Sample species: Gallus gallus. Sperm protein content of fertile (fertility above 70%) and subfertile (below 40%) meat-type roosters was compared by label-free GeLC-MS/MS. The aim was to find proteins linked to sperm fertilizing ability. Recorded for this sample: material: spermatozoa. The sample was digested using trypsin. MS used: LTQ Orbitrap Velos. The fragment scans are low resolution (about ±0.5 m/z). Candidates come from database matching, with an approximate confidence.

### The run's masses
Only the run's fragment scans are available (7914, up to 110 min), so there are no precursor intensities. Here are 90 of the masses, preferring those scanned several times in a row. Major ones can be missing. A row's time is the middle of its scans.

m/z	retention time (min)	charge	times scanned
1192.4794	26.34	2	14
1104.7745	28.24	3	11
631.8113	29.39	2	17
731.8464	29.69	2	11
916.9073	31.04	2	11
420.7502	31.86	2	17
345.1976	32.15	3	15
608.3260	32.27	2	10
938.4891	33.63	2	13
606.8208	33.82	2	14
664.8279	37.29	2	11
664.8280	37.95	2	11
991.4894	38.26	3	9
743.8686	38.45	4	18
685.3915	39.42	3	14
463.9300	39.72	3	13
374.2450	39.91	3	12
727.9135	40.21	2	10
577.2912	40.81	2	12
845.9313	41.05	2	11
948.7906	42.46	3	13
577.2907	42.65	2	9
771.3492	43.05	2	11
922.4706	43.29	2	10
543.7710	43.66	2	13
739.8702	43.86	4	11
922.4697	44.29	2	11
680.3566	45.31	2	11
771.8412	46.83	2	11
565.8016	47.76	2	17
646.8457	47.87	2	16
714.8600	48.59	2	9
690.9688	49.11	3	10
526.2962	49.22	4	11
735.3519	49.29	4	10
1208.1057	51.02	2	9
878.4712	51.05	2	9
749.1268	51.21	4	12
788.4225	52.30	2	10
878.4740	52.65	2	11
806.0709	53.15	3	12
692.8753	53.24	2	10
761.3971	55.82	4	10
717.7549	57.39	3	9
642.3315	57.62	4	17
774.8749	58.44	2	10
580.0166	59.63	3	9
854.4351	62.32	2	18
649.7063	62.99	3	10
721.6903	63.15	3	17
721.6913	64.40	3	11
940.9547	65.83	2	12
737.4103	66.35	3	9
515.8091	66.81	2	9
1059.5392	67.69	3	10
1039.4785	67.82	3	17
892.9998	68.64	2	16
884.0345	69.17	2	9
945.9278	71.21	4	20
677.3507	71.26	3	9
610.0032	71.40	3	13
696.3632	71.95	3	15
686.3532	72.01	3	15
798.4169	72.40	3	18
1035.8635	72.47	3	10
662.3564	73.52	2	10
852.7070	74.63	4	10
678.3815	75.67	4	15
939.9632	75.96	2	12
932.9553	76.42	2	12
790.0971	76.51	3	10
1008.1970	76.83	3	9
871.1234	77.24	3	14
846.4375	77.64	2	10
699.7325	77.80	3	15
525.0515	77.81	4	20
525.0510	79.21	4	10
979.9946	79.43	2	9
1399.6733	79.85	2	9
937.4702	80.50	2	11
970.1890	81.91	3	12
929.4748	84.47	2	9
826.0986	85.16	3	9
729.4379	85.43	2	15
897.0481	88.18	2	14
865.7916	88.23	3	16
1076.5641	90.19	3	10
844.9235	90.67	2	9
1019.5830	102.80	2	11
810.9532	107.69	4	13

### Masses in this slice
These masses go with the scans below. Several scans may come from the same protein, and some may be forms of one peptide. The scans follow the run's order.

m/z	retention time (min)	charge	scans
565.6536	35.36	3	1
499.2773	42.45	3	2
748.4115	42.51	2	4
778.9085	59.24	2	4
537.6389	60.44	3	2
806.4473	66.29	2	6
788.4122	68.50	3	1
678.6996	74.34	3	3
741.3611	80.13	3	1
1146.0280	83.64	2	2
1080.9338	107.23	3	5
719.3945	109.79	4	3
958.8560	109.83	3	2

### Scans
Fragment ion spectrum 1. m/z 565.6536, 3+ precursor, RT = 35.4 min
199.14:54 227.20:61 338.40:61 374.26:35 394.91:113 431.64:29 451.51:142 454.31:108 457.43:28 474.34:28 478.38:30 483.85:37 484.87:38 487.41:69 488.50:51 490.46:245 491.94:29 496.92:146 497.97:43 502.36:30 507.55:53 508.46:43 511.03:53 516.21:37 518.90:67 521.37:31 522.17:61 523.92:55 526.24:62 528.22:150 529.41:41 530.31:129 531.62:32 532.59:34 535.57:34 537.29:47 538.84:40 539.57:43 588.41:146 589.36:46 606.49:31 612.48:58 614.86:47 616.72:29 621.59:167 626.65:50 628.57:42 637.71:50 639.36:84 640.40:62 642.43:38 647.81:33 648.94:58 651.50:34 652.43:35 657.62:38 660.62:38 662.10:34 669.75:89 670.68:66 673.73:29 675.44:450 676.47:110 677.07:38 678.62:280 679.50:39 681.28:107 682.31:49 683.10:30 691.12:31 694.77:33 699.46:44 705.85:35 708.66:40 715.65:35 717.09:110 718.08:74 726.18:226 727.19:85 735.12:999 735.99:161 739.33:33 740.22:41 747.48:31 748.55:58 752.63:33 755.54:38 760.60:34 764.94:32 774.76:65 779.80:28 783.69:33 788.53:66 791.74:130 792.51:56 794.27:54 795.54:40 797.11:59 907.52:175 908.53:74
Peak annotations:
374.26	y3
487.41	y4
588.41	y5
675.44	y6
788.53	y7
394.91	y7++
621.59	y11++
678.62	y12++
735.12	y13++
490.46	y13+++
791.74	y14++
528.22	y14+++
227.20	b2
907.52	b8
454.31	b4 or b8++
589.36	y5 isotope
676.47	y6 isotope
908.53	b8 isotope
Peptide call: LLLNHSNDLSTIRAK (99%)

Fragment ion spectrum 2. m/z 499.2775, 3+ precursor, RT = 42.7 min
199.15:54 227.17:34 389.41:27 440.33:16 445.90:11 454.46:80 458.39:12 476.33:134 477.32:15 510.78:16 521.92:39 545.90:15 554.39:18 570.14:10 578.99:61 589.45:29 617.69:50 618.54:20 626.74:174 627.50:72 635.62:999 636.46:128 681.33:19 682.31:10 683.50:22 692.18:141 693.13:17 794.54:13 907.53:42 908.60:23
Relative to scan 1, this peptide measures about 199.13 Da lighter. Recurring here: scan 1's b2 and b8. Shifted by that mass, divided by the ion's charge: that scan's y5 to 389.41 (y3 here), y6 to 476.33 (y4 here), y7 to 589.45 (y5 here), y11++ to 521.92 (y9++ here), y12++ to 578.99 (y10++ here).
Peak annotations:
389.41	y3
476.33	y4
589.45	y5
521.92	y9++
578.99	y10++
635.62	y11++
692.18	y12++
227.17	b2
907.53	b8
199.15	a2
626.74	y11-H2O++ or y11-NH3++
477.32	y4 isotope
908.60	b8 isotope
Peptide call: LLLNHSNDLSTIR (99%)

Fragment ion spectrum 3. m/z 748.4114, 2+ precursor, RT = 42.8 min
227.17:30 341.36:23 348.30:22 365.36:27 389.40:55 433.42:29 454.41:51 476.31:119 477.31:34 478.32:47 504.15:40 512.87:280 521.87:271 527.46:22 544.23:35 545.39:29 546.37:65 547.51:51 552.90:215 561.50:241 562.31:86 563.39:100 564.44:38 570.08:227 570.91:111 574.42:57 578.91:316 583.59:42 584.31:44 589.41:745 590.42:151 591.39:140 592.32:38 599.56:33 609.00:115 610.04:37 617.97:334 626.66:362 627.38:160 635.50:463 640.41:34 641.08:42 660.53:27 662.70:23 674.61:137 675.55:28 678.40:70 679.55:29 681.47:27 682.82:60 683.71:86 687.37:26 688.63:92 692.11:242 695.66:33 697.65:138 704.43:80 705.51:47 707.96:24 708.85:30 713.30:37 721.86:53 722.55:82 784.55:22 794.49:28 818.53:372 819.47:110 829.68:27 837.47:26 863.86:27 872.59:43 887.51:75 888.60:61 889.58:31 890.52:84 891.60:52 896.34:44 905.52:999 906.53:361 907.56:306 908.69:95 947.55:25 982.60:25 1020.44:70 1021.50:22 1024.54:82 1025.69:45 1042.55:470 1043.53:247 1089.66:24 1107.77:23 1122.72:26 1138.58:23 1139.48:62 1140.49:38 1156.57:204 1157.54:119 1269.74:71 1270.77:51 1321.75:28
The same neutral mass as scan 2, at another charge and at about the same time. The peaks in common include scan 2's b2, y3, y4, y5, y9++, y10++, y11++ and y12++.
Peak annotations:
389.40	y3
476.31	y4
589.41	y5
704.43	y6
818.53	y7
905.52	y8
1042.55	y9
521.87	y9++
1156.57	y10
578.91	y10++
1269.74	y11
635.50	y11++
692.11	y12++
227.17	b2
454.41	b4
591.39	b5
678.40	b6
1321.75	b12
687.37	y6-NH3
887.51	y8-H2O
1024.54	y9-H2O
512.87	y9-H2O++
1138.58	y10-H2O
574.42	b5-NH3
890.52	b8-NH3
1089.66	b10-H2O
563.39	a5
477.31	y4 isotope
590.42	y5 isotope
592.32	b5 isotope
679.55	b6 isotope
705.51	y6 isotope
819.47	y7 isotope
891.60	b8-NH3 isotope
906.53	y8 isotope
1025.69	y9-H2O isotope
1043.53	y9 isotope
1157.54	y10 isotope
1270.77	y11 isotope
Peptide call: LLLNHSNDLSTIR (99%)

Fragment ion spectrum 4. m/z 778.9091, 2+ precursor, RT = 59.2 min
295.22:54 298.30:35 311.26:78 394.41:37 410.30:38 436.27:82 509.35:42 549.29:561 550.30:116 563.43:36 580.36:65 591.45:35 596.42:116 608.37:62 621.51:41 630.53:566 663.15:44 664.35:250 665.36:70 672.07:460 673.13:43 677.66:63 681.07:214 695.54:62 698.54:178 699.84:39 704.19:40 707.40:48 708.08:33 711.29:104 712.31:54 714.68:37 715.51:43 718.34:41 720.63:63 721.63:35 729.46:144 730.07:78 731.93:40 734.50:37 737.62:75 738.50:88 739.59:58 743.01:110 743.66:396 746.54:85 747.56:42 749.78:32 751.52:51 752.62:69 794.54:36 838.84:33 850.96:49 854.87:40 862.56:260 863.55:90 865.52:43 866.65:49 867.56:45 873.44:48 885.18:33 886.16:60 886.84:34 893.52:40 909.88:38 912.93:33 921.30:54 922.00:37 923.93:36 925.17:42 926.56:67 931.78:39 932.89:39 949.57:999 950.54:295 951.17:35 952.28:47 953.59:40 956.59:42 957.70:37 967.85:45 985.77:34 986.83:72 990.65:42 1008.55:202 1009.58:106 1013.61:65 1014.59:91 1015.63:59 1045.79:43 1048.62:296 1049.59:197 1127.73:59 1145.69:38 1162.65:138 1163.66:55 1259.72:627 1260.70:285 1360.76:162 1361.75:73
Peak annotations:
436.27	y3
549.29	y4
664.35	y5
862.56	y7
949.57	y8
1048.62	y9
1162.65	y10
1259.72	y11
630.53	y11++
1360.76	y12
681.07	y12++
729.46	y13++
298.30	b3
509.35	b5
608.37	b6
695.54	b7
794.54	b8
893.52	b9
1008.55	b10
1145.69	y10-NH3
672.07	y12-H2O++
591.45	b6-NH3
990.65	b10-H2O
580.36	a6
550.30	y4 isotope
665.36	y5 isotope
863.55	y7 isotope
950.54	y8 isotope
1009.58	b10 isotope
1049.59	y9 isotope
1163.66	y10 isotope
1260.70	y11 isotope
1361.75	y12 isotope
Peptide call: VPTPNVSVVDLTC[Carbamidomethyl]R (99%)

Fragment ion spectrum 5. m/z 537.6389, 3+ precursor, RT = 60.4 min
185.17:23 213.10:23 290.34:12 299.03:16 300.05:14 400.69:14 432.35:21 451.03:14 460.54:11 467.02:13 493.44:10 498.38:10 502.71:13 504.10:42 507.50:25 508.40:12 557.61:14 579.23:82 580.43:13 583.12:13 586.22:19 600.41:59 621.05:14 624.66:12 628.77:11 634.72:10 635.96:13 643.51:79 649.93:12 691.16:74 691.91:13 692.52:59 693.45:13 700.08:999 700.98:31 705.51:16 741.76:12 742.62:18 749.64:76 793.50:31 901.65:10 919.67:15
Peak annotations:
432.35	y3
579.23	y4
692.52	y5
793.50	y6
643.51	y11++
700.08	y12++
749.64	y13++
691.16	y12-H2O++
185.17	a2
693.45	y5 isotope
Peptide call: LVINGHAITIFQER (99%)

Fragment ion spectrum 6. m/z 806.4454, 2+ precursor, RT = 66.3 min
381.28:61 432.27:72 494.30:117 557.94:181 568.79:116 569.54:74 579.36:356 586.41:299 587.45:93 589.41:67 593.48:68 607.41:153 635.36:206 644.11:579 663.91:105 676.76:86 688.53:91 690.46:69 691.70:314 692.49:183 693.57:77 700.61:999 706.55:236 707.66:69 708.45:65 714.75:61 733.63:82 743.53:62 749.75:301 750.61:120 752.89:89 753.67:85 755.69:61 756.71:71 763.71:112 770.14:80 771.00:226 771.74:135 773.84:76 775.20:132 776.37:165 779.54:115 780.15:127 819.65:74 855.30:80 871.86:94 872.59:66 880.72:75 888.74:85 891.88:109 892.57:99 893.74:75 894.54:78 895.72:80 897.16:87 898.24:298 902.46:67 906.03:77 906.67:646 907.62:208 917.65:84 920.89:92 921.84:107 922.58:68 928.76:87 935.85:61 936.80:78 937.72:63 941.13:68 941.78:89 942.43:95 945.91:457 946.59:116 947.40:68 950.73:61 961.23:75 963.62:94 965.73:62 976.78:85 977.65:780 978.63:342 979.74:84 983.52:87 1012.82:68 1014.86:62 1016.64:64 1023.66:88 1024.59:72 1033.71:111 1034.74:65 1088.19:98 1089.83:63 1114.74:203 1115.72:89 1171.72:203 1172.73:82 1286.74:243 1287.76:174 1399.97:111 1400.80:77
Compared with scan 5, the neutral mass is about 0.98 Da heavier. Shared peaks include scan 5's y3, y4 and y5.
Peak annotations:
432.27	y3
579.36	y4
692.49	y5
906.67	y7
977.65	y8
1114.74	y9
557.94	y9++
1171.72	y10
586.41	y10++
1286.74	y11
644.11	y11++
1399.97	y12
700.61	y12++
635.36	b6
706.55	b7
819.65	b8
1033.71	b10
691.70	y12-H2O++
688.53	b7-H2O
1016.64	b10-NH3
607.41	a6
892.57	a9
693.57	y5 isotope
707.66	b7 isotope
907.62	y7 isotope
978.63	y8 isotope
1034.74	b10 isotope
1115.72	y9 isotope
1172.73	y10 isotope
1287.76	y11 isotope
1400.80	y12 isotope
Peptide call: LVIN[Deamidated]GHAITIFQER (99%)

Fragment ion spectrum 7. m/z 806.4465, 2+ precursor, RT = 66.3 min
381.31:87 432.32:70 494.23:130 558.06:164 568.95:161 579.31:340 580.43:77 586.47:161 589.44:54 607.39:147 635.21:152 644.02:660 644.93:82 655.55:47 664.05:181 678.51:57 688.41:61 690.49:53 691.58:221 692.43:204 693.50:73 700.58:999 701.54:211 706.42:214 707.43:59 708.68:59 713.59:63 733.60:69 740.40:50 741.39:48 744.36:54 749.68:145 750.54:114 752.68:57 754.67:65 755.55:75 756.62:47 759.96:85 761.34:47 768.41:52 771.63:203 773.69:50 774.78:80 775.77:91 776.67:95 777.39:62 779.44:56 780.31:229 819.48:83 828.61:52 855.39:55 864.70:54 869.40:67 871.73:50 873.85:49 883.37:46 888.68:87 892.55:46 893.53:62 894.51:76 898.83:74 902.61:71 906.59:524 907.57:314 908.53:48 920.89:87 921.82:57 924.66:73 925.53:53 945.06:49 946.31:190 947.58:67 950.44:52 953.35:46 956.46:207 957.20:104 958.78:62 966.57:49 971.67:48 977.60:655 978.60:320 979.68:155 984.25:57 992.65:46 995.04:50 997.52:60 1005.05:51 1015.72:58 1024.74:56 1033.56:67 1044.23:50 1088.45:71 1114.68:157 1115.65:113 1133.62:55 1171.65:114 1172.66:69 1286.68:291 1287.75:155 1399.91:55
Same precursor as scan 6 and at about the same time. The peaks in common include that scan's y8, y9, y9++, y10, y10++, y11, y11++ and y12++.
Peak annotations:
432.32	y3
579.31	y4
692.43	y5
906.59	y7
977.60	y8
1114.68	y9
558.06	y9++
1171.65	y10
586.47	y10++
1286.68	y11
644.02	y11++
700.58	y12++
706.42	b7
819.48	b8
1033.56	b10
691.58	y12-H2O++
688.41	b7-H2O
902.61	b9-H2O
1015.72	b10-H2O
607.39	a6
892.55	a9
580.43	y4 isotope
693.50	y5 isotope
707.43	b7 isotope
907.57	y7 isotope
978.60	y8 isotope
1115.65	y9 isotope
1172.66	y10 isotope
1287.75	y11 isotope
Peptide call: LVIN[Deamidated]GHAITIFQER (98%)

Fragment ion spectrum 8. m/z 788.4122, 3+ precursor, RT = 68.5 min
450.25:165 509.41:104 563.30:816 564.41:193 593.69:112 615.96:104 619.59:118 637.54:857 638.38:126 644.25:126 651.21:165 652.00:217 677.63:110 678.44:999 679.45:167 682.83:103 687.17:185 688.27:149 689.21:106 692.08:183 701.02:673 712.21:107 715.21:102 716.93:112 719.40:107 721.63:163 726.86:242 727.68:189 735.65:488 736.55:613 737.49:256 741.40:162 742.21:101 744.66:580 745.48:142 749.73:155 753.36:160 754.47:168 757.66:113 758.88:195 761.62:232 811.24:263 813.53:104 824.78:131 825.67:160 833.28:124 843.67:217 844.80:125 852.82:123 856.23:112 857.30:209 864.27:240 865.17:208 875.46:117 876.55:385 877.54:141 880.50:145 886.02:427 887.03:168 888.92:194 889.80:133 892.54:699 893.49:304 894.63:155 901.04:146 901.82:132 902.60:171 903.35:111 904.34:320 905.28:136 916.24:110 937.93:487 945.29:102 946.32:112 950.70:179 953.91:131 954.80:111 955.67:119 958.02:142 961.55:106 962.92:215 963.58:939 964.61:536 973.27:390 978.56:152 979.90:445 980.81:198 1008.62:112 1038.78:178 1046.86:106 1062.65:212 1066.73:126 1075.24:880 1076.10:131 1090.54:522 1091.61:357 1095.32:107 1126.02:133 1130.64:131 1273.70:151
Peak annotations:
450.25	y3
563.30	y4
678.44	y5
876.55	y7
963.58	y8
1062.65	y9
1273.70	y11
637.54	y11++
736.55	y13++
864.27	y15++
937.93	y16++
973.27	y17++
1046.86	y18++
1075.24	y19++
892.54	b8
1090.54	b10
701.02	b13++
744.66	b14++
843.67	b16++
901.04	b17++
1095.32	b20++
735.65	b14-H2O++
564.41	y4 isotope
679.45	y5 isotope
877.54	y7 isotope
893.49	b8 isotope
964.61	y8 isotope
1091.61	b10 isotope
Peptide call: LTGM[Oxidation]AFRVPTPNVSVVDLTC[Propionamide]R (70%); or other (30%)

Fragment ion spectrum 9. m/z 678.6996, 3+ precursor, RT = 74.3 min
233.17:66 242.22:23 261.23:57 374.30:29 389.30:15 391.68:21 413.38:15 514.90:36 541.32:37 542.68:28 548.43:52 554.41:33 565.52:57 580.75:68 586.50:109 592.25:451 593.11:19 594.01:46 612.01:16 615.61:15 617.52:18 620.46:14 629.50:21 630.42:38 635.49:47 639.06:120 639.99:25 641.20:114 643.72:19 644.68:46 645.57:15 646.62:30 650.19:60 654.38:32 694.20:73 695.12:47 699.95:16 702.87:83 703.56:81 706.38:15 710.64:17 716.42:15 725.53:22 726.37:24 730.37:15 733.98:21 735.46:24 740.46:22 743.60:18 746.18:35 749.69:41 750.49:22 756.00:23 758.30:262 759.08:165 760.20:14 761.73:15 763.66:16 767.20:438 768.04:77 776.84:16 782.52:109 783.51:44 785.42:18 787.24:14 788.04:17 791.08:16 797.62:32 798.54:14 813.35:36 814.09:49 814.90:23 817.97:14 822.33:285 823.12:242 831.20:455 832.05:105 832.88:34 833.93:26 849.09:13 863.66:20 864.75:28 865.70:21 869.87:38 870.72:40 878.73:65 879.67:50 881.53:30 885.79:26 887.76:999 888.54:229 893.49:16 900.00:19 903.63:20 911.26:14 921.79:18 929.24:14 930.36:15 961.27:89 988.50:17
Peak annotations:
541.32	y4
654.38	y5
725.53	y6
782.52	y7
881.53	y8
514.90	y9++
565.52	y10++
639.06	y11++
702.87	y12++
767.20	y13++
831.20	y14++
887.76	y15++
592.25	y15+++
961.27	y16++
641.20	y16+++
261.23	b2
374.30	b3
630.42	b5
740.46	b6-H2O
233.17	a2
758.30	b6 or y13-H2O++
822.33	y14-H2O++ or y14-NH3++
783.51	y7 isotope
Peptide call: LFLQQQFTFVGALQHTR (99%)

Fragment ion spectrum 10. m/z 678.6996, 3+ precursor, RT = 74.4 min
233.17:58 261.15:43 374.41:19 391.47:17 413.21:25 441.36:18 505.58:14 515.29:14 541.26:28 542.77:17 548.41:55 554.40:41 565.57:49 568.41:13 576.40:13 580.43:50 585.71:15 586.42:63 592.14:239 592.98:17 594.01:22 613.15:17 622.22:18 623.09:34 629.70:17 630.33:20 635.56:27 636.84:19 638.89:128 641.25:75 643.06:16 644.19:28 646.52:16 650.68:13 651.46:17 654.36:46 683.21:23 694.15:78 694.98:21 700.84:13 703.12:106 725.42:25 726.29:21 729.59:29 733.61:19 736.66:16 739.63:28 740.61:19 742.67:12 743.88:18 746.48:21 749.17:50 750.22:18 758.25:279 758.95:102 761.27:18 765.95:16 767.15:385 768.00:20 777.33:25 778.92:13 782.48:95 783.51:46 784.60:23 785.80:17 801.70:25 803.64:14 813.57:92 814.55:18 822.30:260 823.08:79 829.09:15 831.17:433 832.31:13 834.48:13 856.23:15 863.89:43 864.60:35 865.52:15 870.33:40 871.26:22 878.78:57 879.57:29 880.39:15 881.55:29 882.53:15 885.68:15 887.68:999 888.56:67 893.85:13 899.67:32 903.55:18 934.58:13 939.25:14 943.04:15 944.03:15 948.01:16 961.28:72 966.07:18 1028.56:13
Same precursor as scan 9 and at about the same time. Shared peaks include scan 9's y7, y8, y11++, y12++, y13++, y14++, y15++ and y15+++.
Peak annotations:
413.21	y3
541.26	y4
654.36	y5
725.42	y6
782.48	y7
881.55	y8
638.89	y11++
703.12	y12++
767.15	y13++
831.17	y14++
887.68	y15++
592.14	y15+++
261.15	b2
630.33	b5
233.17	a2
758.25	b6 or y13-H2O++
822.30	y14-H2O++ or y14-NH3++
783.51	y7 isotope
882.53	y8 isotope
Peptide call: LFLQQQFTFVGALQHTR (99%)

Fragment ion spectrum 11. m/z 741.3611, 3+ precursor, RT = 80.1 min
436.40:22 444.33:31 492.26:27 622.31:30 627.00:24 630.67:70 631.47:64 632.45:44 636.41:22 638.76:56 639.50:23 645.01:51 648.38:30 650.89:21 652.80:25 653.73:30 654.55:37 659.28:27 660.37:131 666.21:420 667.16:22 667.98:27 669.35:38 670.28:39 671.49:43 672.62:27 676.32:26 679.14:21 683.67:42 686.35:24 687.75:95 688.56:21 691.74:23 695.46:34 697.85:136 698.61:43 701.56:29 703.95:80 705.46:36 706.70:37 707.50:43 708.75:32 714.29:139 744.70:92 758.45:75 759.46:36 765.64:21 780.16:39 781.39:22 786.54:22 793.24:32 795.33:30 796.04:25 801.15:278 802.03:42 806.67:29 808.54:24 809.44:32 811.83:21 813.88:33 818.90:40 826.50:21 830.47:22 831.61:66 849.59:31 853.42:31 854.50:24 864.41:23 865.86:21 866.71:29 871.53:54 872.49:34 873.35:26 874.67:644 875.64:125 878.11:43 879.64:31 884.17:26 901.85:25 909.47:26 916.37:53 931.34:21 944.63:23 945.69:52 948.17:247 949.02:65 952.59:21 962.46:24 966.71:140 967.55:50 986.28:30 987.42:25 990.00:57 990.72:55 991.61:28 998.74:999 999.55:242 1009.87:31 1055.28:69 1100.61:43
Peak annotations:
758.45	y6
871.53	y7
1100.61	y9
687.75	y11++
744.70	y12++
801.15	y13++
874.67	y14++
948.17	y15++
998.74	y16++
666.21	y16+++
703.95	y17+++
962.46	b8
697.85	y17-H2O+++
759.46	y6 isotope
872.49	y7 isotope
Peptide call: ILTM[Oxidation]FLNIC[Carbamidomethyl]NDLSNLC[Carbamidomethyl]HK (99%)

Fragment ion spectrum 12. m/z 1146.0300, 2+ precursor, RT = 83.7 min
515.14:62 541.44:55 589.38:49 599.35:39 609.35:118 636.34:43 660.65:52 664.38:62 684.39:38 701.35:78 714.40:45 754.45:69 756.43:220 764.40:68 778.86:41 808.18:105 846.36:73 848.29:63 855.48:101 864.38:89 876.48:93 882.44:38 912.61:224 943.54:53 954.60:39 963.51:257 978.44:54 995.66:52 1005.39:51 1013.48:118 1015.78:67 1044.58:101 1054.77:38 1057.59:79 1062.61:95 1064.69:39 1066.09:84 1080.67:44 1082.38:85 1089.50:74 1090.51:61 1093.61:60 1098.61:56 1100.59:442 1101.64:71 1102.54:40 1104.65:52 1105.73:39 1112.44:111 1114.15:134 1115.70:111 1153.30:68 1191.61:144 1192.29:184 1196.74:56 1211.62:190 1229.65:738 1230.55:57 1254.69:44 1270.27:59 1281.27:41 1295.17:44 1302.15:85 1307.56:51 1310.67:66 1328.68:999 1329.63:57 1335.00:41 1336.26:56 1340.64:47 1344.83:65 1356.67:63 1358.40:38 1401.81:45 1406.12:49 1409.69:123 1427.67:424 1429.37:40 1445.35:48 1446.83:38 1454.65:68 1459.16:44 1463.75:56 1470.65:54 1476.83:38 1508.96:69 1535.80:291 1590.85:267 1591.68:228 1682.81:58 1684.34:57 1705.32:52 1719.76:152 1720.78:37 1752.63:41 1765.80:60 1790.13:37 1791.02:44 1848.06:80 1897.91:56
Peak annotations:
609.35	y5
756.43	y6
855.48	y7
912.61	y8
1013.48	y9
1100.59	y10
1229.65	y11
1328.68	y12
1427.67	y13
714.40	y13++
1590.85	y14
1719.76	y15
1848.06	y17
701.35	b7
864.38	b8
963.51	b9
1062.61	b10
1191.61	b11
1535.80	b15
1682.81	b16
1211.62	y11-H2O
1310.67	y12-H2O
1409.69	y13-H2O
846.36	b8-H2O
1044.58	b10-H2O
1765.80	b17-H2O
1101.64	y10 isotope
1230.55	y11 isotope
1329.63	y12 isotope
1591.68	y14 isotope
1720.78	y15 isotope
Peptide call: WADAGAEYVVESTGVFTTMEK (99%)

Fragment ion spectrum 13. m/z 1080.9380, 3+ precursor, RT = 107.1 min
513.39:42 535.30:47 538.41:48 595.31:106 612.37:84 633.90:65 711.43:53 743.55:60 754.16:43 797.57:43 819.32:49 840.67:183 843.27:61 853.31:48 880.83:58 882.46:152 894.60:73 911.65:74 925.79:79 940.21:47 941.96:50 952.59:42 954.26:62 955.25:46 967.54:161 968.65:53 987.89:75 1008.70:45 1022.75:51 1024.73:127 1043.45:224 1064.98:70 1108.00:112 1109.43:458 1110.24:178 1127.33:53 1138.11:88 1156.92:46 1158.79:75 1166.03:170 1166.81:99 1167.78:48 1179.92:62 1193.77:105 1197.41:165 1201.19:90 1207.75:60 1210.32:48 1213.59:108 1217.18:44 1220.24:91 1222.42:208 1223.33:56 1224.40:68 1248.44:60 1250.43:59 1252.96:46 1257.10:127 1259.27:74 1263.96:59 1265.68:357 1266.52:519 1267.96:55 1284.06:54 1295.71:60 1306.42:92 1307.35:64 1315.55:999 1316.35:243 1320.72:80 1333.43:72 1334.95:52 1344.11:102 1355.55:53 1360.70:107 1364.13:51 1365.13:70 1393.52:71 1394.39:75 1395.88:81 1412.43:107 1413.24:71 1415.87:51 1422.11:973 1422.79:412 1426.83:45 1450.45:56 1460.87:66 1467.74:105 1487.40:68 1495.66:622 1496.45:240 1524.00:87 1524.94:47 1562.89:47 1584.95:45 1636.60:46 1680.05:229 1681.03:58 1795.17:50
Peak annotations:
743.55	y6
967.54	y8
1395.88	y11
1524.00	y12
1680.05	y14
840.67	y14++
1795.17	y15
1109.43	y19++
1166.03	y20++
1222.42	y21++
1265.68	y22++
1315.55	y23++
1393.52	y25++
1422.11	y26++
1495.66	y27++
612.37	b6
711.43	b7
911.65	b9
1024.73	b10
1138.11	b21++
1306.42	y23-H2O++
595.31	b6-NH3
968.65	y8 isotope
1524.94	y12 isotope
1681.03	y14 isotope
Peptide call: NHFGGVVSLIPIVLDGVKEWLSHTEKLPR (99%)

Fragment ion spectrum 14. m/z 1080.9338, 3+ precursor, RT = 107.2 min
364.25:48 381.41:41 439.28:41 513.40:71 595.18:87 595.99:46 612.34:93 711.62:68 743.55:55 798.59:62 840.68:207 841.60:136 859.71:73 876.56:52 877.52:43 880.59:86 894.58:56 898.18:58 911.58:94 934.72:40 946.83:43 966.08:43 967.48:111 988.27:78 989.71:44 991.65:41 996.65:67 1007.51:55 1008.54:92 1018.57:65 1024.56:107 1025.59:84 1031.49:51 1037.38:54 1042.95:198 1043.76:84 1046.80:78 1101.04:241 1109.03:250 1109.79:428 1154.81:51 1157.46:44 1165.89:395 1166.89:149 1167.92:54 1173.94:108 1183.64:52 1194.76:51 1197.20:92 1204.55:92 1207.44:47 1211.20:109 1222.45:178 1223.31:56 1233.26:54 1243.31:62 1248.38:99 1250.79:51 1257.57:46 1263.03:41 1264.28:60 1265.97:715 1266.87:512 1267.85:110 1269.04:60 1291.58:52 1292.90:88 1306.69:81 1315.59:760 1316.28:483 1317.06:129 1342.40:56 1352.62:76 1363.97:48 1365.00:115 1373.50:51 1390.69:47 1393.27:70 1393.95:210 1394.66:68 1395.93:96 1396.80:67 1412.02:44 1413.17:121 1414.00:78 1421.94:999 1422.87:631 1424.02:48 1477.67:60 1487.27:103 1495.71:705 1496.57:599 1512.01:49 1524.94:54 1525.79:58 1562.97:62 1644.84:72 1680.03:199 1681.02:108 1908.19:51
Same precursor as scan 13 and at about the same time. Recurring here: that scan's y14++, y19++, y20++, y21++, y22++, y23++, y26++ and y27++.
Peak annotations:
743.55	y6
880.59	y7
967.48	y8
1395.93	y11
1680.03	y14
840.68	y14++
898.18	y15++
1908.19	y16
1109.03	y19++
1165.89	y20++
1222.45	y21++
1265.97	y22++
1315.59	y23++
1421.94	y26++
1495.71	y27++
1042.95	y28+++
612.34	b6
711.62	b7
798.59	b8
911.58	b9
1024.56	b10
859.71	b17++
988.27	b19++
1413.17	y26-H2O++
439.28	b4-NH3
894.58	b9-NH3
1007.51	b10-NH3
1365.00	b25++ or y24++
1025.59	b10 isotope
1396.80	y11 isotope
1681.02	y14 isotope
Peptide call: NHFGGVVSLIPIVLDGVKEWLSHTEKLPR (99%)

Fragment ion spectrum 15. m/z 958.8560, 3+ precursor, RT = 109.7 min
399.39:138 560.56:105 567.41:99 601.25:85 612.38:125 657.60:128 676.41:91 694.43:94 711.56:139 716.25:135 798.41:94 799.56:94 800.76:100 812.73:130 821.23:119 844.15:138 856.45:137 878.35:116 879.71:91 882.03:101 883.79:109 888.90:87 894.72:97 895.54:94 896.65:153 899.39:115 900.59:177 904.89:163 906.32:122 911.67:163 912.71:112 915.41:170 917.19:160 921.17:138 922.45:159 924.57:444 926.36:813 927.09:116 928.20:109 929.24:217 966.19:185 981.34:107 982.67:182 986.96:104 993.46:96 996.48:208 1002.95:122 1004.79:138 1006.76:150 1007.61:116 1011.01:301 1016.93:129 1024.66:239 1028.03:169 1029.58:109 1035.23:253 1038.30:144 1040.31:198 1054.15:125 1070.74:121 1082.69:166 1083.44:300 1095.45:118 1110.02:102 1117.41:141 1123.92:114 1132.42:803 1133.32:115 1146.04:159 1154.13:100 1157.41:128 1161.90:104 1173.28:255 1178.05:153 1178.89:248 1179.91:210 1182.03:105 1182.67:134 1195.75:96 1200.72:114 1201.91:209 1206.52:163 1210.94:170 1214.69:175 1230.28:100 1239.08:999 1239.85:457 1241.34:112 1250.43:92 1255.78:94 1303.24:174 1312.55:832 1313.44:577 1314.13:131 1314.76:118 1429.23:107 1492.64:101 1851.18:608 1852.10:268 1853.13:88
Relative to scan 14, this peptide measures about 366.23 Da lighter. Shared peaks include that scan's b6, b7, b8, b9 and b10. Shifted by that mass, divided by the ion's charge: that scan's y8 to 601.25 (y5 here), y11 to 1029.58 (y8 here), y14++ to 657.60 (y11++ here), y19++ to 926.36 (y16++ here), y20++ to 982.67 (y17++ here).
Peak annotations:
601.25	y5
900.59	y7
1029.58	y8
657.60	y11++
821.23	y14++
1851.18	y16
926.36	y16++
982.67	y17++
1082.69	y19++
1132.42	y20++
1182.03	y21++
1239.08	y23++
1312.55	y24++
921.17	y25+++
399.39	b3
612.38	b6
711.56	b7
798.41	b8
911.67	b9
1024.66	b10
694.43	b7-NH3
912.71	b9 isotope
1852.10	y16 isotope
Peptide call: NHFGGVVSLIPIVLDGVKEWLSHTEK (99%)

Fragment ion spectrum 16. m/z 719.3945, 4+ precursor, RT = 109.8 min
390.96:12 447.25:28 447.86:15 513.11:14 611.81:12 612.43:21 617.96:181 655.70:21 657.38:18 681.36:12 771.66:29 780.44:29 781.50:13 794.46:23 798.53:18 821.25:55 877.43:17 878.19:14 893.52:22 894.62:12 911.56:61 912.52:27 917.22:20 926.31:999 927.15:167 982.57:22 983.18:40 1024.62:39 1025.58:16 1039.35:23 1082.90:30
The same neutral mass as scan 15, at another charge and at about the same time. Shared peaks include scan 15's b6, b9, b10, y14++, y16++, y17++ and y19++.
Peak annotations:
771.66	y13++
821.25	y14++
926.31	y16++
982.57	y17++
655.70	y17+++
1039.35	y18++
1082.90	y19++
612.43	b6
911.56	b9
1024.62	b10
917.22	y16-H2O++
780.44	b8-H2O
893.52	b9-H2O
617.96	b12++ or y16+++
781.50	b8-H2O isotope
894.62	b9-H2O isotope
912.52	b9 isotope
1025.58	b10 isotope
Peptide call: NHFGGVVSLIPIVLDGVKEWLSHTEK (90%)

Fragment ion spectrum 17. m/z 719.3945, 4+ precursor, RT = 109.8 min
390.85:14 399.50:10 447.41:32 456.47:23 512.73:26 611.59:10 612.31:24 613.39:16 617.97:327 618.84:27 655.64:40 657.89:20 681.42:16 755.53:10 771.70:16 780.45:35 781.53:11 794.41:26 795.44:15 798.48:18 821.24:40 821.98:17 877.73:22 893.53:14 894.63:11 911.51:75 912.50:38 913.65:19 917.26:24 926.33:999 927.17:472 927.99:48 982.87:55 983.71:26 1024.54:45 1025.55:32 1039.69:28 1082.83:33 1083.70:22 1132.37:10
Same precursor as scan 16 and at about the same time. Recurring here: that scan's b6, b9, b10, y14++, y16++ and y19++.
Peak annotations:
821.24	y14++
877.73	y15++
926.33	y16++
1082.83	y19++
612.31	b6
911.51	b9
456.47	b9++
1024.54	b10
512.73	b10++
780.45	b8-H2O
617.97	b12++ or y16+++
781.53	b8-H2O isotope
912.50	b9 isotope
1025.55	b10 isotope
Peptide call: NHFGGVVSLIPIVLDGVKEWLSHTEK (90%)

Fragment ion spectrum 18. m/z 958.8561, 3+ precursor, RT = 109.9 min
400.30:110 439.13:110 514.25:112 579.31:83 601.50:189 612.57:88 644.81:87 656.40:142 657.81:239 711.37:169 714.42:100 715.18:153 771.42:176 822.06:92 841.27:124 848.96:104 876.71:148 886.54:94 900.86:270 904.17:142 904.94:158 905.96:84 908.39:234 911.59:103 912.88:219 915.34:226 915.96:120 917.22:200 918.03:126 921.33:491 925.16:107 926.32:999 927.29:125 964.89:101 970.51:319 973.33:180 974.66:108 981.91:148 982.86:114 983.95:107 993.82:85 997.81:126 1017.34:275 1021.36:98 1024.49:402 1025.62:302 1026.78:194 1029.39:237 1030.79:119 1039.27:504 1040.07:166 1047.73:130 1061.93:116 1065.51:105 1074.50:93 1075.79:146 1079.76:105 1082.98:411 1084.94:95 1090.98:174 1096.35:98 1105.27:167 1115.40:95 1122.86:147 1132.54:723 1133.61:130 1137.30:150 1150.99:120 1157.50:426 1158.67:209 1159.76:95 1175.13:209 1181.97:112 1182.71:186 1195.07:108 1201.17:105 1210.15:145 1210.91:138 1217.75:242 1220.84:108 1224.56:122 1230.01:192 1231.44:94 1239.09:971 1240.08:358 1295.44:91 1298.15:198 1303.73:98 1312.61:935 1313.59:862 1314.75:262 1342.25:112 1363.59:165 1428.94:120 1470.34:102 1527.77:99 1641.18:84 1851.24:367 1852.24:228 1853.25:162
Same precursor as scan 15 and at about the same time. Recurring here: that scan's b7, b10, y8, y16++, y19++, y20++, y23++ and y24++.
Peak annotations:
514.25	y4
714.42	y6
1029.39	y8
1157.50	y9
1313.59	y11
771.42	y13++
926.32	y16++
1039.27	y18++
1082.98	y19++
1132.54	y20++
1210.15	y22++
1239.09	y23++
1312.61	y24++
711.37	b7
1024.49	b10
439.13	b4-NH3
1025.62	b10 isotope
1158.67	y9 isotope
1314.75	y11 isotope
Peptide call: NHFGGVVSLIPIVLDGVKEWLSHTEK (99%)

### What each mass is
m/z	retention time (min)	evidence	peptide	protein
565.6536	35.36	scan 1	LLLNHSNDLSTIRAK	SPACA9
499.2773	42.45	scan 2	LLLNHSNDLSTIR	SPACA9
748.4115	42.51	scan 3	LLLNHSNDLSTIR	SPACA9
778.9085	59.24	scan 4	VPTPNVSVVDLTC[Carbamidomethyl]R	GAPDH
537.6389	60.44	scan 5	LVINGHAITIFQER	GAPDH
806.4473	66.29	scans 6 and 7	LVIN[Deamidated]GHAITIFQER	GAPDH
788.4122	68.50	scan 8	LTGM[Oxidation]AFRVPTPNVSVVDLTC[Propionamide]R (uncertain)	GAPDH, if the peptide is right
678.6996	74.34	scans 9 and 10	LFLQQQFTFVGALQHTR	SPACA9
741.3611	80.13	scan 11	ILTM[Oxidation]FLNIC[Carbamidomethyl]NDLSNLC[Carbamidomethyl]HK	SPACA9
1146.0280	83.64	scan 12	WADAGAEYVVESTGVFTTMEK	GAPDH
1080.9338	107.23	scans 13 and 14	NHFGGVVSLIPIVLDGVKEWLSHTEKLPR	SPACA9
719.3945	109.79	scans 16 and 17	NHFGGVVSLIPIVLDGVKEWLSHTEK	SPACA9
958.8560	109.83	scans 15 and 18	NHFGGVVSLIPIVLDGVKEWLSHTEK	SPACA9

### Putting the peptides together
- Scans 1, 2, 3, 9, 10, 11, 13, 14, 15, 16, 17 and 18: 6 peptides of Sperm acrosome associated 9 (SPACA9, A0A8V1AHR8). These scans cover residues 17-33, 65-82, 102-116 and 132-160 of its 243 residues.
- Scans 4, 5, 6, 7 and 12: 3 peptides of Glyceraldehyde-3-phosphate dehydrogenase (GAPDH, P00356). These scans cover residues 65-78, 85-105 and 233-246 of its 333 residues. Scan 8 may belong here too.